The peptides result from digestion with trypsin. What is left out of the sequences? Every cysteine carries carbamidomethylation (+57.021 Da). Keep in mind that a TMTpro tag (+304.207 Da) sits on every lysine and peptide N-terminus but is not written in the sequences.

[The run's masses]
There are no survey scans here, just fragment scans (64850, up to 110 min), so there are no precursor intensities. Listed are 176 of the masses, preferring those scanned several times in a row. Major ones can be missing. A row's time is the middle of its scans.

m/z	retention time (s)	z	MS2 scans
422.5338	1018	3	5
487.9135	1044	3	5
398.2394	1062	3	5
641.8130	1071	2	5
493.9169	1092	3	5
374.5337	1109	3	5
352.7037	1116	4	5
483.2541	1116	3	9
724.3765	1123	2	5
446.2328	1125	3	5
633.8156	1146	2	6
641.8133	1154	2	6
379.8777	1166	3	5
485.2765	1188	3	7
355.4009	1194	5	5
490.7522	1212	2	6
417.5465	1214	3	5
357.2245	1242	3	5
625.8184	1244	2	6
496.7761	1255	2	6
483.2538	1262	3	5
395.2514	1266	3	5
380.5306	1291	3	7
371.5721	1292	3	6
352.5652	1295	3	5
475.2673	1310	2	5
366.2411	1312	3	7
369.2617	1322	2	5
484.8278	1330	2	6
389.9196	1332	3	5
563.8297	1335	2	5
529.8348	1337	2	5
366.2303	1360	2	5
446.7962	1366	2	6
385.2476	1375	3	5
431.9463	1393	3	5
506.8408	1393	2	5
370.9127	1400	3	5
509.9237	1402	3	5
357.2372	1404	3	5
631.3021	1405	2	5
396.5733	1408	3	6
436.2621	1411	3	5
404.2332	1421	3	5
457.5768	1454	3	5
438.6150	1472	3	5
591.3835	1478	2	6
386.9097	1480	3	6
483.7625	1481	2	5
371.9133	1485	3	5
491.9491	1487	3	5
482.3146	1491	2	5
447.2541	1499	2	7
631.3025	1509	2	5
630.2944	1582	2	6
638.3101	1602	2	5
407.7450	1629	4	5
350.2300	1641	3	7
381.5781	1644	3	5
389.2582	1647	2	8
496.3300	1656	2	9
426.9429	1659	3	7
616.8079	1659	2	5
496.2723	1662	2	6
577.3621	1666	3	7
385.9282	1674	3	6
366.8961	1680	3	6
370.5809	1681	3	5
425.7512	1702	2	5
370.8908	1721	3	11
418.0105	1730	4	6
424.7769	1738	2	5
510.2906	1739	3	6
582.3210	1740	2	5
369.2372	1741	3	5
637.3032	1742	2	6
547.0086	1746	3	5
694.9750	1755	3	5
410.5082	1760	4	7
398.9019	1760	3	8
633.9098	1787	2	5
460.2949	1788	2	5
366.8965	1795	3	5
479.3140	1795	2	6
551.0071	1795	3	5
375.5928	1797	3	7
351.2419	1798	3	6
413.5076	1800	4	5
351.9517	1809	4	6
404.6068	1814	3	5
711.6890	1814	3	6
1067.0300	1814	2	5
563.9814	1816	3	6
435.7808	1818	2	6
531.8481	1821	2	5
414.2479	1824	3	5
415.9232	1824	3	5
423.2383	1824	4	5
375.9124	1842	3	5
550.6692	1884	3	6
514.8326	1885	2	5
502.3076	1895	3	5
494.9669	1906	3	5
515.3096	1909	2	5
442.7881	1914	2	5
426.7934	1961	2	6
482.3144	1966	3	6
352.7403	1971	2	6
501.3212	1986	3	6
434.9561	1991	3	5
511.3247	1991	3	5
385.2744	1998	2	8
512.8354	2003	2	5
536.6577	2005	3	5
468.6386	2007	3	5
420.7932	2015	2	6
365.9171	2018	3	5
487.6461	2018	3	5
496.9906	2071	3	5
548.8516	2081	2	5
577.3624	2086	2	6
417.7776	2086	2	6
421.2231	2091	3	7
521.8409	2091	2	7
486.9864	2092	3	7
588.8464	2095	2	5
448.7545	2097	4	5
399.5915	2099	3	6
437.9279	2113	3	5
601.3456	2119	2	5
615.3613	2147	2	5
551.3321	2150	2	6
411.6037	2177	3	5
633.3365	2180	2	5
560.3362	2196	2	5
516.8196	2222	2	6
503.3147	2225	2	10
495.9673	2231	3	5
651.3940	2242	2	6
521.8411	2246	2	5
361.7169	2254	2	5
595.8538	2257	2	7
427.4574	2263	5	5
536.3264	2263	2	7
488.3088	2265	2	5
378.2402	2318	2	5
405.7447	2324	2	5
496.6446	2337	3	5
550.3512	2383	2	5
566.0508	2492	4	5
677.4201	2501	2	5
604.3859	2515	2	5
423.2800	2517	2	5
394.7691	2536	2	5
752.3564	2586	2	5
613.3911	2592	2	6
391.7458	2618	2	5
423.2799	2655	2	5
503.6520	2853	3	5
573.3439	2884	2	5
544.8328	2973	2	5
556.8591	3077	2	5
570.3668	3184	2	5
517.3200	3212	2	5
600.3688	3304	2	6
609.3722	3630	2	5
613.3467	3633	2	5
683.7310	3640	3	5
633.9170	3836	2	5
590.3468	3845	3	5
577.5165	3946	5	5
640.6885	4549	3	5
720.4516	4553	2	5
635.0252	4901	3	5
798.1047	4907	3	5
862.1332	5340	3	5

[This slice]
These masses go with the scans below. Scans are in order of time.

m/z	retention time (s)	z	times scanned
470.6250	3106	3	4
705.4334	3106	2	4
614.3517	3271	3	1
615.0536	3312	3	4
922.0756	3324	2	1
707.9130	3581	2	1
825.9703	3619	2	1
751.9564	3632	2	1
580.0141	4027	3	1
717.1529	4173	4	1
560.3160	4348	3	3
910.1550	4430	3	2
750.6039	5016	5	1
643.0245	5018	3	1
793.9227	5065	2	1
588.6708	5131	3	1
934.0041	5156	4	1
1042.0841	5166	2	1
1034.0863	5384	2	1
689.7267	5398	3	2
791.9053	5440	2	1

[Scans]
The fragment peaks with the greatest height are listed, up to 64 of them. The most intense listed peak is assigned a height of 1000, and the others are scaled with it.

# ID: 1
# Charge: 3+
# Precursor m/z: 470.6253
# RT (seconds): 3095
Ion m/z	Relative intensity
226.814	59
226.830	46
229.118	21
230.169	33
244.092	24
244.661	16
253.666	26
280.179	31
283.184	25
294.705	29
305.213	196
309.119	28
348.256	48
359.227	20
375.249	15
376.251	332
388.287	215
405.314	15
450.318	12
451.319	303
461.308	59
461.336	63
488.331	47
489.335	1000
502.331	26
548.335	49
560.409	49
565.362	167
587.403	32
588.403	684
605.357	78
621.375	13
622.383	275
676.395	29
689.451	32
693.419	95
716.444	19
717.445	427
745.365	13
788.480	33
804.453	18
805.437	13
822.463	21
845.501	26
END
Peak annotations:
mz,ion
451.319,y1
565.362,y2
283.184,y2²⁺
622.383,y3
693.419,y4
822.463,y5
376.251,b1
489.335,b2
588.403,b3
717.445,b4
788.480,b5
845.501,b6
548.335,y2-NH3
605.357,y3-NH3
676.395,y4-NH3
804.453,y5-H2O
805.437,y5-NH3
348.256,a1
461.336,a2
560.409,a3
689.451,a4
229.118,internal-VE
305.213,whole tag
ID: ALVEAGNK, probability 99%

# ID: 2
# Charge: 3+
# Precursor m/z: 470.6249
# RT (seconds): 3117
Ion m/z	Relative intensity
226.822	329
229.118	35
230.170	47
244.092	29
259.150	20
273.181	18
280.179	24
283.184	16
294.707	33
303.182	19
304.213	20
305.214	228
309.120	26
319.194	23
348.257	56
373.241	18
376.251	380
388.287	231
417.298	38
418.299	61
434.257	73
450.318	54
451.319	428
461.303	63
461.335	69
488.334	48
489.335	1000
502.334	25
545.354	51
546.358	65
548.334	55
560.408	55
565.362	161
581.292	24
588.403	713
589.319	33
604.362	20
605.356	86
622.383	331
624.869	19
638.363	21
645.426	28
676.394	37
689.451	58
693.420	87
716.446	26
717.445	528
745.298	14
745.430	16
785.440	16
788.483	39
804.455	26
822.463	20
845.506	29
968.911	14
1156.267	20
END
Same precursor as scan 1 and at about the same time. The peaks in common include that scan's b5, b6, y1, y2, y2²⁺, y3, y4 and y5.
Peak annotations:
mz,ion
451.319,y1
565.362,y2
283.184,y2²⁺
622.383,y3
693.420,y4
822.463,y5
376.251,b1
489.335,b2
588.403,b3
717.445,b4
788.483,b5
845.506,b6
548.334,y2-NH3
605.356,y3-NH3
303.182,y3-NH3²⁺
676.394,y4-NH3
804.455,y5-H2O
348.257,a1
461.335,a2
560.408,a3
689.451,a4
229.118,internal-VE
305.214,whole tag
ID: ALVEAGNK, probability 99%

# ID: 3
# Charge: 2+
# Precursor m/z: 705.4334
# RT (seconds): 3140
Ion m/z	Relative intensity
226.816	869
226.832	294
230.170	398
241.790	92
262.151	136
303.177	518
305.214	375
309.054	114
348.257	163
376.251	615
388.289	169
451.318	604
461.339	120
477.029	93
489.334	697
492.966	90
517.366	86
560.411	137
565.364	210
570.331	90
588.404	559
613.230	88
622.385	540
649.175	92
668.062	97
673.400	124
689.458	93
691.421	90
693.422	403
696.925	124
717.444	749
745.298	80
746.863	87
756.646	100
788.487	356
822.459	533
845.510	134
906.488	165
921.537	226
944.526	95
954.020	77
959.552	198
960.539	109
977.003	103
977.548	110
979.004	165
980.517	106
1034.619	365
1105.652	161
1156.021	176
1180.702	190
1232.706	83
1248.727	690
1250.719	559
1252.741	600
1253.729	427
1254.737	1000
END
The same neutral mass as scan 2, in a different charge state and at about the same time. The peaks in common include scan 2's b4, b5, b6, y1, y2, y3, y4 and y5.
Peak annotations:
mz,ion
451.318,y1
565.364,y2
622.385,y3
693.422,y4
822.459,y5
921.537,y6
1034.619,y7
376.251,b1
489.334,b2
588.404,b3
717.444,b4
788.487,b5
845.510,b6
959.552,b7
348.257,a1
461.339,a2
560.411,a3
696.925,p-NH3²⁺
305.214,whole tag
ID: ALVEAGNK, probability 99%

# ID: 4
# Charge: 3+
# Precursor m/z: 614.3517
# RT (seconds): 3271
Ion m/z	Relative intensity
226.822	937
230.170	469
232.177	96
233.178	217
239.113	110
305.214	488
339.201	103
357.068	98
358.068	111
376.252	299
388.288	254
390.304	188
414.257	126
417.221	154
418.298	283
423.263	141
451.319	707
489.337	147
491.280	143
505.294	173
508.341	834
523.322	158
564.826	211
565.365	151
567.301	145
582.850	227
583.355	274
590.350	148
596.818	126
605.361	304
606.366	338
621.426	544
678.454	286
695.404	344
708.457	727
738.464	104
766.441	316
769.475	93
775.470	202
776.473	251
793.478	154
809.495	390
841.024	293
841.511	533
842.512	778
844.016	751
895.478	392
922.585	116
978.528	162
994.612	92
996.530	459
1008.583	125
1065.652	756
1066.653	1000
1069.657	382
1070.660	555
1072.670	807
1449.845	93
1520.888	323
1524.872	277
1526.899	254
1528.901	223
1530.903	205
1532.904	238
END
Peak annotations:
mz,ion
451.319,y1
508.341,y2
621.426,y3
708.457,y4
423.263,y5²⁺
376.252,b1
523.322,b2
695.404,b4
766.441,b5
895.478,b6
996.530,b7
567.301,b8²⁺
414.257,y5-H2O²⁺
564.826,y8-H2O²⁺
978.528,b7-H2O
305.214,whole tag
ID: AFTAAETHSIGK, probability 99%

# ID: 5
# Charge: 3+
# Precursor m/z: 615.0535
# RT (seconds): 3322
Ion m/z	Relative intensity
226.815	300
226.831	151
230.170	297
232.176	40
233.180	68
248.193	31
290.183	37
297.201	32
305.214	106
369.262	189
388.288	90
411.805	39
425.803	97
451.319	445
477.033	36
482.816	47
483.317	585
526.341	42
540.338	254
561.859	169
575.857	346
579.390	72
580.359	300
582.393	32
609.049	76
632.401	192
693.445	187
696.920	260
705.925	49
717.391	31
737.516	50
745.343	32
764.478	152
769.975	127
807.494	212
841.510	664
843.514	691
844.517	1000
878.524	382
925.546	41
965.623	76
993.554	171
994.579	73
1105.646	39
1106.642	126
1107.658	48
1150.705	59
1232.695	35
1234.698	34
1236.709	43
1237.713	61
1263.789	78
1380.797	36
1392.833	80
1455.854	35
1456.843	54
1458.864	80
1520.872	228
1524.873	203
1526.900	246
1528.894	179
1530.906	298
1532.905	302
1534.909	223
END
Peak annotations:
mz,ion
451.319,y1
580.359,y2
693.445,y3
764.478,y4
878.524,y5
993.554,y6
1106.642,y7
737.516,b1
369.262,b1²⁺
425.803,b2²⁺
965.623,b3
483.317,b3²⁺
540.338,b4²⁺
1150.705,b5
575.857,b5²⁺
1263.789,b6
632.401,b6²⁺
1392.833,b7
696.920,b7²⁺
609.049,p-H2O³⁺
305.214,whole tag
ID: KIDNALEK, probability 99%

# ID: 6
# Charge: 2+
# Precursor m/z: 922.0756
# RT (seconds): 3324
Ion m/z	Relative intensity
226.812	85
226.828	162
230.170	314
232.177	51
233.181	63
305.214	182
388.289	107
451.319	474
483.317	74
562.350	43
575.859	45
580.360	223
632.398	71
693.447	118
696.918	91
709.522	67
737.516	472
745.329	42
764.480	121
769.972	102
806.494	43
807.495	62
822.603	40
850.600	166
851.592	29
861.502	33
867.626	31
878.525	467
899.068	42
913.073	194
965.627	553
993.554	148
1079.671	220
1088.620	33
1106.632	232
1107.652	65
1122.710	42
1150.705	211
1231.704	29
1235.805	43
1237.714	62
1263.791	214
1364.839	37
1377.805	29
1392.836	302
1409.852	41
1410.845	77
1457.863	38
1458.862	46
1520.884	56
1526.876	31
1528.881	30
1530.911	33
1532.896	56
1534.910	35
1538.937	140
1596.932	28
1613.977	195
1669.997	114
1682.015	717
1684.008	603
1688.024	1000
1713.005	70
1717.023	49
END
The same neutral mass as scan 5, at another charge and at about the same time. Recurring here: scan 5's b7²⁺, y1, y2, y3, y4, y5, y6 and y7.
Peak annotations:
mz,ion
451.319,y1
580.360,y2
693.447,y3
764.480,y4
878.525,y5
993.554,y6
1106.632,y7
737.516,b1
850.600,b2
965.627,b3
1079.671,b4
1150.705,b5
575.859,b5²⁺
1263.791,b6
632.398,b6²⁺
1392.836,b7
696.918,b7²⁺
562.350,y2-H2O
861.502,y5-NH3
1088.620,y7-H2O
709.522,a1
822.603,a2
1122.710,a5
1364.839,a7
913.073,p-H2O²⁺
305.214,whole tag
ID: KIDNALEK, probability 99%

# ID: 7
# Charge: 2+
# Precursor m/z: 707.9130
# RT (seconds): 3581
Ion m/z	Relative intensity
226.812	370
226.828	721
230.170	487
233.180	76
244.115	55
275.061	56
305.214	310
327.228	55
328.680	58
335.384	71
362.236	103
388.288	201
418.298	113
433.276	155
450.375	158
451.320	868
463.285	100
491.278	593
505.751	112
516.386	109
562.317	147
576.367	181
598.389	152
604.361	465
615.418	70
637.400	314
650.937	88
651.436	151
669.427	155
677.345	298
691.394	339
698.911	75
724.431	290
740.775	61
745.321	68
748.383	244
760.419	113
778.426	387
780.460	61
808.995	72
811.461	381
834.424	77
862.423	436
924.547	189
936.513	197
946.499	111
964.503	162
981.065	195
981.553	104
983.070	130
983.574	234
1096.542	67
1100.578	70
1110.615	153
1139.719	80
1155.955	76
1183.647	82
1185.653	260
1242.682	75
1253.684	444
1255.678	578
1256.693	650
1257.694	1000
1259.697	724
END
Peak annotations:
mz,ion
451.320,y1
637.400,y2
724.431,y3
811.461,y4
924.547,y5
362.236,b1
491.278,b2
604.361,b3
691.394,b4
778.426,b5
964.503,b6
760.419,b5-H2O
946.499,b6-H2O
463.285,a2
576.367,a3
936.513,a6
698.911,p-H2O²⁺
305.214,whole tag
ID: GEISSWK, probability 99%

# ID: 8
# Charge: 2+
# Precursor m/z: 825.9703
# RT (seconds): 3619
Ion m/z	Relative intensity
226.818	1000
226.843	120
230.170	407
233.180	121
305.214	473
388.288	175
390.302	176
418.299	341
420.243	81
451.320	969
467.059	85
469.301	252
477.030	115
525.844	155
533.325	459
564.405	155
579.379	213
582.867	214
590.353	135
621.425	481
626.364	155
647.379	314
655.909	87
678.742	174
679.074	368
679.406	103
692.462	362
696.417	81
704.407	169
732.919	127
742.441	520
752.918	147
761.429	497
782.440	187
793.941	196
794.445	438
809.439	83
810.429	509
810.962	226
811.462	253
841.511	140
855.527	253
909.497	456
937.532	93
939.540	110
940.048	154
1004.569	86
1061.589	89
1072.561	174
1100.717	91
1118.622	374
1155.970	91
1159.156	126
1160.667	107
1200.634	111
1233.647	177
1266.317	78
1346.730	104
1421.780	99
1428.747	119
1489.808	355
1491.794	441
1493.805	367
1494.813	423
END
Peak annotations:
mz,ion
451.320,y1
579.379,y2
742.441,y3
841.511,y4
1004.569,y5
1061.589,y6
1118.622,y7
1233.647,y8
418.299,b1
533.325,b2
590.353,b3
647.379,b4
810.429,b5
909.497,b6
1072.561,b7
1200.634,b8
390.302,a1
782.440,a5
305.214,whole tag
ID: LDGGYVYQK, probability 99%

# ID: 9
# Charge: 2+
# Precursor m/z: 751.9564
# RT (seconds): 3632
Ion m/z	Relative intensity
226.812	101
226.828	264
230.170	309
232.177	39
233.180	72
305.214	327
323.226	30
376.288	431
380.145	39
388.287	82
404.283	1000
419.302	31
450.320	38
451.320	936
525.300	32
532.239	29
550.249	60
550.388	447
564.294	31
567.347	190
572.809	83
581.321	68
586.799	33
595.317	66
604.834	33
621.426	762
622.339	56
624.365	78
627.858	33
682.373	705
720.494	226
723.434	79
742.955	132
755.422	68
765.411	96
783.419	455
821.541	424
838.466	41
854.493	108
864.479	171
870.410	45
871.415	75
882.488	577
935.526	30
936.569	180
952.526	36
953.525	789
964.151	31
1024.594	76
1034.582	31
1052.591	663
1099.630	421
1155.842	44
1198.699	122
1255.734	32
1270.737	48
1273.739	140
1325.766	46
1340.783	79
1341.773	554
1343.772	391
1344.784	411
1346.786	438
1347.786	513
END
Peak annotations:
mz,ion
451.320,y1
550.388,y2
621.426,y3
720.494,y4
821.541,y5
936.569,y6
1099.630,y7
404.283,b1
567.347,b2
682.373,b3
783.419,b4
882.488,b5
953.525,b6
1052.591,b7
765.411,b4-H2O
864.479,b5-H2O
1034.582,b7-H2O
376.288,a1
755.422,a4
854.493,a5
1024.594,a7
742.955,p-H2O²⁺
380.145,internal-YDT
305.214,whole tag
ID: VYDTVAVK, probability 99%

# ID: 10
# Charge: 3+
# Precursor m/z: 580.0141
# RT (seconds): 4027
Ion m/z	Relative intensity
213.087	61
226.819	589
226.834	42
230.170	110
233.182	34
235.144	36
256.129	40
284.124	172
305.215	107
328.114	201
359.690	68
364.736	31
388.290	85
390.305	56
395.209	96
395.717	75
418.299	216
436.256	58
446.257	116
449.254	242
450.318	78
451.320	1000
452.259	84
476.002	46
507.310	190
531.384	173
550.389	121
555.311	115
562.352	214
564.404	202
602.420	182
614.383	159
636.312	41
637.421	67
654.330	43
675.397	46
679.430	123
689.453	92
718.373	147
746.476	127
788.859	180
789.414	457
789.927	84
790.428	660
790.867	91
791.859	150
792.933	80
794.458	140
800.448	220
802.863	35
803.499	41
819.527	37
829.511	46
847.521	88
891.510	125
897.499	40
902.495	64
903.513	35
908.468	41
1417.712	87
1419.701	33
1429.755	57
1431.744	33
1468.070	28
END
Peak annotations:
mz,ion
451.320,y1
564.404,y2
679.430,y3
794.458,y4
891.510,y5
446.257,y5²⁺
418.299,b1
531.384,b2
602.420,b3
689.453,b4
746.476,b5
847.521,b6
829.511,b6-H2O
390.305,a1
819.527,a6
256.129,internal-GTP
328.114,internal-PDD
305.215,whole tag
ID: LIASGTPDDLK, probability 99%
Further peaks fit a co-eluting peptide: SYYALAESVK [z=3] - y2 550.389, b2 555.311, y3 637.421, b3 718.373, b4 789.414, b5 902.495

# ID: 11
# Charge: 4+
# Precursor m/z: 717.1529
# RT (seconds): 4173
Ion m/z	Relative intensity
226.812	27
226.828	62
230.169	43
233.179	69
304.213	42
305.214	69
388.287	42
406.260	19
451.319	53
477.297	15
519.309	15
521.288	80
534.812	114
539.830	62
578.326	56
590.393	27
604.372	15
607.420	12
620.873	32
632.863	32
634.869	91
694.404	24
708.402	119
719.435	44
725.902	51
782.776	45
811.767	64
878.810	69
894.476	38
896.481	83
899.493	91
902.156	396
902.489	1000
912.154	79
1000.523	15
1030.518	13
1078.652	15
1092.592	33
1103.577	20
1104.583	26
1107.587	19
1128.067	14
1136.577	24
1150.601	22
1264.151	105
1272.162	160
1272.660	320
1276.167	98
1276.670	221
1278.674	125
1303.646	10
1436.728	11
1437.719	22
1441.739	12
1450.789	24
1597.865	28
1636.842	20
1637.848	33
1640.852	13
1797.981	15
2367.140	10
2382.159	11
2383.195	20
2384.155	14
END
Peak annotations:
mz,ion
451.319,y1
607.420,y2
304.213,y2²⁺
1078.652,y6
539.830,y6²⁺
632.863,y8²⁺
1450.789,y9
725.902,y9²⁺
1597.865,y10
1797.981,y12
899.493,y12²⁺
406.260,b1
521.288,b2
477.297,b3²⁺
534.812,b4²⁺
578.326,b5²⁺
634.869,b6²⁺
708.402,b7²⁺
894.476,b10²⁺
590.393,y2-NH3
719.435,y3-NH3
1000.523,b12-NH3²⁺
305.214,whole tag
ID: TDKDSLFWGEQTIERK, probability 99%

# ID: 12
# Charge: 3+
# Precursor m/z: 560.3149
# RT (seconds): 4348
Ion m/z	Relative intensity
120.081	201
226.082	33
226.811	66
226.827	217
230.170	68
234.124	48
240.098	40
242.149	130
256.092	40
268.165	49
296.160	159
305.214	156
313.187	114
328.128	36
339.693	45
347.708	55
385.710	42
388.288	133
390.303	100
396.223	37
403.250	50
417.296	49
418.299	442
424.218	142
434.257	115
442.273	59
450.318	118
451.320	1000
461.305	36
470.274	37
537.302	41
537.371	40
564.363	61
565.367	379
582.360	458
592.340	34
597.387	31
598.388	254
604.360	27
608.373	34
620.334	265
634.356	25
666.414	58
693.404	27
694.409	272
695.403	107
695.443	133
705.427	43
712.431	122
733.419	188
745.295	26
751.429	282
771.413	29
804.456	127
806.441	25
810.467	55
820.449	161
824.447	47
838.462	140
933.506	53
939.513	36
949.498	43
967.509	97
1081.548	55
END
Peak annotations:
mz,ion
451.320,y1
598.388,y2
712.431,y3
418.299,b1
565.367,b2
694.409,b3
751.429,b4
838.462,b5
967.509,b6
1081.548,b7
695.403,y3-NH3
824.447,y4-NH3
733.419,b4-H2O
820.449,b5-H2O
949.498,b6-H2O
390.303,a1
537.371,a2
666.414,a3
810.467,a5
939.513,a6
120.081,imm(F)
305.214,whole tag
ID: LFEGSENFK, probability 99%

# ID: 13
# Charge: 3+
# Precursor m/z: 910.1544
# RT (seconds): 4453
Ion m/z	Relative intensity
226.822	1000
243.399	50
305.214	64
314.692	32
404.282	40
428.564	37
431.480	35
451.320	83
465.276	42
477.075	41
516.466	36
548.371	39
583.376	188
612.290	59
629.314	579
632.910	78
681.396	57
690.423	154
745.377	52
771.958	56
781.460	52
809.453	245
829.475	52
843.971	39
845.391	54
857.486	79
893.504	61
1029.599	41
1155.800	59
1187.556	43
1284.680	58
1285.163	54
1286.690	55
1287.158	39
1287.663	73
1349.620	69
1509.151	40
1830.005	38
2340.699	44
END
Peak annotations:
mz,ion
629.314,y5
845.391,y7
1349.620,y12
583.376,b5²⁺
632.910,b6²⁺
690.423,b7²⁺
771.958,b8²⁺
857.486,b10²⁺
612.290,y5-NH3
305.214,whole tag
ID: KVTLDVDYNGAVTDPWGNR, probability 90%

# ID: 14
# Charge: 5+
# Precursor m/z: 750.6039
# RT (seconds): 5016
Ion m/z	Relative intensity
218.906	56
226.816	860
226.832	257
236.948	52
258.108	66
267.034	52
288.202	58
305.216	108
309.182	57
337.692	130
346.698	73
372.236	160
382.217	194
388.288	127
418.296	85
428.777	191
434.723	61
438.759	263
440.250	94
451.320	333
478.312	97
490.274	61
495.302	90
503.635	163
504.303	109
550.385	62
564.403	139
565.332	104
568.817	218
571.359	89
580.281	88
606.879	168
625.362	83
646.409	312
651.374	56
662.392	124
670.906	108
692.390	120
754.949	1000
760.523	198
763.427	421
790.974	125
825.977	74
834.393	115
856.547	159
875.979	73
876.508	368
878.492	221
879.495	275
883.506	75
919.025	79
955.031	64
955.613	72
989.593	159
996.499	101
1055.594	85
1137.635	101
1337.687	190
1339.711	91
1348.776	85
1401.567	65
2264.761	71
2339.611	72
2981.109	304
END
Peak annotations:
mz,ion
451.320,y1
571.359,y4²⁺
606.879,y5²⁺
670.906,y6²⁺
754.949,y8²⁺
503.635,y8³⁺
825.977,y10²⁺
883.506,y11²⁺
919.025,y12²⁺
692.390,b4
763.427,b5
876.508,b6
989.593,b7
662.392,y6-NH3²⁺
258.108,internal-AAD
305.216,whole tag
ID: TQTGALIM[Oxidation]IFDSADGAADAAPAQAEEKK, probability 90%

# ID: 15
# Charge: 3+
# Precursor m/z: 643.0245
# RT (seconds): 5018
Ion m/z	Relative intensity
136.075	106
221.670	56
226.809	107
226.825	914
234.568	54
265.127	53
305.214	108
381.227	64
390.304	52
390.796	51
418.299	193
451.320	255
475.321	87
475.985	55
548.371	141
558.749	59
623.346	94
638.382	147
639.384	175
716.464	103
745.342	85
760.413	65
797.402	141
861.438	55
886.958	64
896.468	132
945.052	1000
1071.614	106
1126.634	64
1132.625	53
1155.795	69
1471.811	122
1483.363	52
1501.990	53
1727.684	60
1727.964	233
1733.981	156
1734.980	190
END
Peak annotations: nothing assigned
ID: unidentified

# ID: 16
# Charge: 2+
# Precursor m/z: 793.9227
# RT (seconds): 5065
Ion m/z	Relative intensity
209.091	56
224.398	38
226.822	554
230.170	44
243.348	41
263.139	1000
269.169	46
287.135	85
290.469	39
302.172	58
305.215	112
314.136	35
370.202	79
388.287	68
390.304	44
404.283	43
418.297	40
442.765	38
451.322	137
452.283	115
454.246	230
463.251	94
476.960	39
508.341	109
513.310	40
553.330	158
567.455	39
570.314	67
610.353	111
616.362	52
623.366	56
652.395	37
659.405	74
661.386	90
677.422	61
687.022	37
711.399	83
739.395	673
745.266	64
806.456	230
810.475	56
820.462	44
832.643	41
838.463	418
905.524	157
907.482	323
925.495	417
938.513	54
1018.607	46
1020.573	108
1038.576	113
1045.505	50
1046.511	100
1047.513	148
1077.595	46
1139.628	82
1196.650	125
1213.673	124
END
Peak annotations:
mz,ion
263.139,y2
452.283,b1
553.330,b2
610.353,b3
739.395,b4
838.463,b5
925.495,b6
1038.576,b7
1139.628,b8
1196.650,b9
907.482,b6-H2O
1020.573,b7-H2O
711.399,a4
287.135,internal-TGQ
302.172,internal-SLT
305.215,whole tag
ID: FTGEVSLTGQPF, probability 99%

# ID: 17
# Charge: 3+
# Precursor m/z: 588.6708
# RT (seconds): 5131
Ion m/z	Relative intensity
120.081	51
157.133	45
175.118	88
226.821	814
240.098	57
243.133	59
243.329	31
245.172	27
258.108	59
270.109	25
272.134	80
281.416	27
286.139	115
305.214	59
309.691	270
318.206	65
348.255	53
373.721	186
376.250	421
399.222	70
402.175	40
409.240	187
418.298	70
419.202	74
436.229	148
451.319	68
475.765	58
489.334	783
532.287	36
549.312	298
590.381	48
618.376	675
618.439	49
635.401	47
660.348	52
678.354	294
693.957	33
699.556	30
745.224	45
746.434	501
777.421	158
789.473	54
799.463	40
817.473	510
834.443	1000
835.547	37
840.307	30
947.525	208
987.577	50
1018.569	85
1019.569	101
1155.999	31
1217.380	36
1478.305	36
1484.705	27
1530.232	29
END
Peak annotations:
mz,ion
175.118,y1
436.229,y3
549.312,y4
678.354,y5
777.421,y6
834.443,y7
947.525,y8
1018.569,y9
376.250,b1
489.334,b2
618.376,b3
746.434,b4
817.473,b5
987.577,b7
272.134,y2-NH3
419.202,y3-NH3
532.287,y4-NH3
660.348,y5-H2O
799.463,b5-H2O
348.255,a1
590.381,a3
789.473,a5
240.098,internal-EQ-H2O
243.133,internal-LE
258.108,internal-EQ
286.139,internal-GVE
399.222,internal-IGVE
120.081,imm(F)
305.214,whole tag
1019.569,y9 iso1
ID: ALEQAIGVELFNR, probability 99%

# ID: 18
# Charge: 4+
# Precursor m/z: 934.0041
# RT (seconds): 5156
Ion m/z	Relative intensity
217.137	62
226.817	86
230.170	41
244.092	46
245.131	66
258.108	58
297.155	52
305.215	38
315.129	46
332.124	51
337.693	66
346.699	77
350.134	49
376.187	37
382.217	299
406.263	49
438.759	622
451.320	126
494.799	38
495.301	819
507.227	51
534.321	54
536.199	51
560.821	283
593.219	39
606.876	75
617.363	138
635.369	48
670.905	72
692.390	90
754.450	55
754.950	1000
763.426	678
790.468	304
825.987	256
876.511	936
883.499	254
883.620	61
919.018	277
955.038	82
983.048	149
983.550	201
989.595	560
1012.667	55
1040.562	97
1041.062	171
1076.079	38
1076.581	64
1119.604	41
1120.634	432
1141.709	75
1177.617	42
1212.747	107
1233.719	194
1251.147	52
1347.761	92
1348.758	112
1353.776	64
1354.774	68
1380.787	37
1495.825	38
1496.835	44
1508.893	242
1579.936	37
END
Compared with scan 14, the neutral mass is about 16.00 Da lighter. The peaks in common include that scan's b7, y1, y5²⁺, y6²⁺, y8²⁺, y10²⁺, y11²⁺ and y12²⁺.
Peak annotations:
mz,ion
451.320,y1
883.620,y2
1012.667,y3
1141.709,y4
1212.747,y5
606.876,y5²⁺
670.905,y6²⁺
1508.893,y8
754.950,y8²⁺
1579.936,y9
790.468,y9²⁺
825.987,y10²⁺
883.499,y11²⁺
919.018,y12²⁺
983.048,y14²⁺
1040.562,y15²⁺
1076.079,y16²⁺
1119.604,y17²⁺
406.263,b1
534.321,b2
635.369,b3
692.390,b4
763.426,b5
876.511,b6
989.595,b7
1120.634,b8
1233.719,b9
1380.787,b10
1495.825,b11
617.363,b3-H2O
217.137,internal-IM-CO
244.092,internal-ADG
245.131,internal-IM
258.108,internal-AAD
297.155,internal-PAQ
315.129,internal-ADGA
332.124,internal-FDS-H2O
350.134,internal-FDS
376.187,internal-IFD
507.227,internal-MIFD
305.215,whole tag
983.550,y14²⁺ iso1
1041.062,y15²⁺ iso1
1076.581,y16²⁺ iso1
1496.835,b11 iso1
ID: TQTGALIMIFDSADGAADAAPAQAEEKK, probability 99%

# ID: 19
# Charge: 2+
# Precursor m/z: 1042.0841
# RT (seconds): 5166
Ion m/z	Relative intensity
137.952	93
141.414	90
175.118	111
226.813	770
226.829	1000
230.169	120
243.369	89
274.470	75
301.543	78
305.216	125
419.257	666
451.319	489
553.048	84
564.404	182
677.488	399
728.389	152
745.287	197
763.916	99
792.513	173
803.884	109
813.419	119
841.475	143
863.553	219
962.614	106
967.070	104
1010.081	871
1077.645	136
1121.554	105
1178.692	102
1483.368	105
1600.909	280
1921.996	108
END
Peak annotations:
mz,ion
451.319,y1
564.404,y2
677.488,y3
792.513,y4
863.553,y5
962.614,y6
1077.645,y7
1178.692,y8
419.257,b1
1121.554,b7
1600.909,y12-CH4SO
728.389,b4-CH4SO
841.475,b5-CH4SO
1010.081,p-CH4SO²⁺
305.216,whole tag
ID: NPM[Oxidation]ELTDVADLLK, probability 99%

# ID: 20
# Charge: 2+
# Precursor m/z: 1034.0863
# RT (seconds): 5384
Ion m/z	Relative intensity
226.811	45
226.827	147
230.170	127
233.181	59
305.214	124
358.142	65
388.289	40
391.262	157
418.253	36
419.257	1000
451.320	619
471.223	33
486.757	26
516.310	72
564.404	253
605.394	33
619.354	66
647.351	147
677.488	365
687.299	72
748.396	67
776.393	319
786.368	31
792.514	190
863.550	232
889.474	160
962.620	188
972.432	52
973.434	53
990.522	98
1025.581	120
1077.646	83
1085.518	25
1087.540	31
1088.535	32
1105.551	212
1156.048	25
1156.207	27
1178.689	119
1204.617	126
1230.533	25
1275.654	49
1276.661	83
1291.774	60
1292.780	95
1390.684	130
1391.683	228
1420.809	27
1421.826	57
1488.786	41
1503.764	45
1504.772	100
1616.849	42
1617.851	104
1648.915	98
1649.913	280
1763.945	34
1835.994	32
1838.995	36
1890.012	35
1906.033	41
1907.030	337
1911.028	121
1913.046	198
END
Against scan 19, this peptide measures about 16.00 Da lighter. The peaks in common include scan 19's y1, y2, y3, y4, y5, y6, y7 and y8. Moved by the same mass: scan 19's b7 to 1105.551.
Peak annotations:
mz,ion
451.320,y1
564.404,y2
677.488,y3
792.514,y4
863.550,y5
962.620,y6
1077.646,y7
1178.689,y8
1291.774,y9
1420.809,y10
1648.915,y12
419.257,b1
516.310,b2
647.351,b3
776.393,b4
889.474,b5
990.522,b6
1105.551,b7
1204.617,b8
1275.654,b9
1390.684,b10
1503.764,b11
1616.849,b12
1087.540,b7-H2O
391.262,a1
619.354,a3
748.396,a4
1025.581,p-NH3²⁺
358.142,internal-PME
687.299,internal-PMELTD
305.214,whole tag
1088.535,b7-H2O iso1
1292.780,y9 iso1
ID: NPMELTDVADLLK, probability 99%

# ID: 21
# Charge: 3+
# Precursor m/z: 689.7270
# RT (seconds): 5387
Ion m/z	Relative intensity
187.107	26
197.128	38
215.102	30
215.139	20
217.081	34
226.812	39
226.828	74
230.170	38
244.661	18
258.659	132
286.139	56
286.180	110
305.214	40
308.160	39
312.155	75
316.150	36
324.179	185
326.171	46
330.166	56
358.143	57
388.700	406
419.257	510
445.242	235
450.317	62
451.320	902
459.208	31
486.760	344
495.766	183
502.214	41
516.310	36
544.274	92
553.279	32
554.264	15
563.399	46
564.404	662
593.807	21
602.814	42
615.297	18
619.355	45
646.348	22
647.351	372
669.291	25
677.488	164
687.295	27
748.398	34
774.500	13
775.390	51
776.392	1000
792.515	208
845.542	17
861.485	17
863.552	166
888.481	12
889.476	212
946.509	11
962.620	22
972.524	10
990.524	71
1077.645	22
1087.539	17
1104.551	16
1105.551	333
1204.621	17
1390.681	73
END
Same neutral mass as scan 20, in a different charge state and at about the same time. The peaks in common include that scan's b10, y1, y2, y3, y4, y5, y6 and y7.
Peak annotations:
mz,ion
451.320,y1
564.404,y2
677.488,y3
792.515,y4
863.552,y5
962.620,y6
1077.645,y7
419.257,b1
516.310,b2
647.351,b3
776.392,b4
889.476,b5
990.524,b6
1105.551,b7
1204.621,b8
1390.681,b10
774.500,y4-H2O
845.542,y5-H2O
1087.539,b7-H2O
619.355,a3
748.398,a4
861.485,a5
187.107,internal-DV-CO
197.128,internal-LT-H2O
215.102,internal-DV
215.139,internal-LT
217.081,internal-TD
286.139,internal-DVA
312.155,internal-LTD-H2O
316.150,internal-TDV
330.166,internal-LTD
358.143,internal-PME
459.208,internal-ELTD
305.214,whole tag
ID: NPMELTDVADLLK, probability 99%

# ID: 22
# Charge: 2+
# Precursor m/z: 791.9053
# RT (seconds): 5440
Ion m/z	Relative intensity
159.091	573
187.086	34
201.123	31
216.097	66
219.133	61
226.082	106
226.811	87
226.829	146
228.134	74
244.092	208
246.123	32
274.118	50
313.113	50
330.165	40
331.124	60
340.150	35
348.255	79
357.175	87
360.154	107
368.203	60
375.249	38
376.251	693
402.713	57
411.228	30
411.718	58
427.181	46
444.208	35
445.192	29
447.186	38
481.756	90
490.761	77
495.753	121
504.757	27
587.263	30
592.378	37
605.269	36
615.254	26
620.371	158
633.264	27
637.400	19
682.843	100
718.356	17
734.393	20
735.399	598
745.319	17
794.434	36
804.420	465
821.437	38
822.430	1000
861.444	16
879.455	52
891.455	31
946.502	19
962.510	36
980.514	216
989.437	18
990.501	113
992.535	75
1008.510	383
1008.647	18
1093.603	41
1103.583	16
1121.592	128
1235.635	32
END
Peak annotations:
mz,ion
219.133,y2
376.251,b1
620.371,b3
735.399,b4
822.430,b5
1008.510,b6
1121.592,b7
1235.635,b8
201.123,y2-H2O
330.165,y3-H2O
444.208,y4-H2O
445.192,y4-NH3
804.420,b5-H2O
990.501,b6-H2O
1103.583,b7-H2O
348.255,a1
592.378,a3
794.434,a5
980.514,a6
1093.603,a7
216.097,internal-NE-CO
226.082,internal-NE-H2O
228.134,internal-LN
244.092,internal-NE
246.123,internal-SW-CO
274.118,internal-SW
313.113,internal-NES-H2O
331.124,internal-NES
357.175,internal-LNE
360.154,internal-PFD
447.186,internal-PFDS
633.264,internal-PFDSW
159.091,imm(W)
ID: APFDSWLNESL, probability 99%

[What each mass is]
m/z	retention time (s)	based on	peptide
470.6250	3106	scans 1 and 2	ALVEAGNK
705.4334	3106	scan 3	ALVEAGNK
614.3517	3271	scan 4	AFTAAETHSIGK
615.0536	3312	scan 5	KIDNALEK
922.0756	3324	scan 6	KIDNALEK
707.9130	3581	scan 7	GEISSWK
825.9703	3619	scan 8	LDGGYVYQK
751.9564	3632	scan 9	VYDTVAVK
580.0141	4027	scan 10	LIASGTPDDLK
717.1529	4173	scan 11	TDKDSLFWGEQTIERK
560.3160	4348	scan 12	LFEGSENFK
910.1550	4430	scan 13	KVTLDVDYNGAVTDPWGNR
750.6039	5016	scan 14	TQTGALIM[Oxidation]IFDSADGAADAAPAQAEEKK
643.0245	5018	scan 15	no label
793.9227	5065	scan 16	FTGEVSLTGQPF
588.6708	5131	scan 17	ALEQAIGVELFNR
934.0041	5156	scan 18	TQTGALIMIFDSADGAADAAPAQAEEKK
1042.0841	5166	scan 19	NPM[Oxidation]ELTDVADLLK
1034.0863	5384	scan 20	NPMELTDVADLLK
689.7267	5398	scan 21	NPMELTDVADLLK
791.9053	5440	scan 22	APFDSWLNESL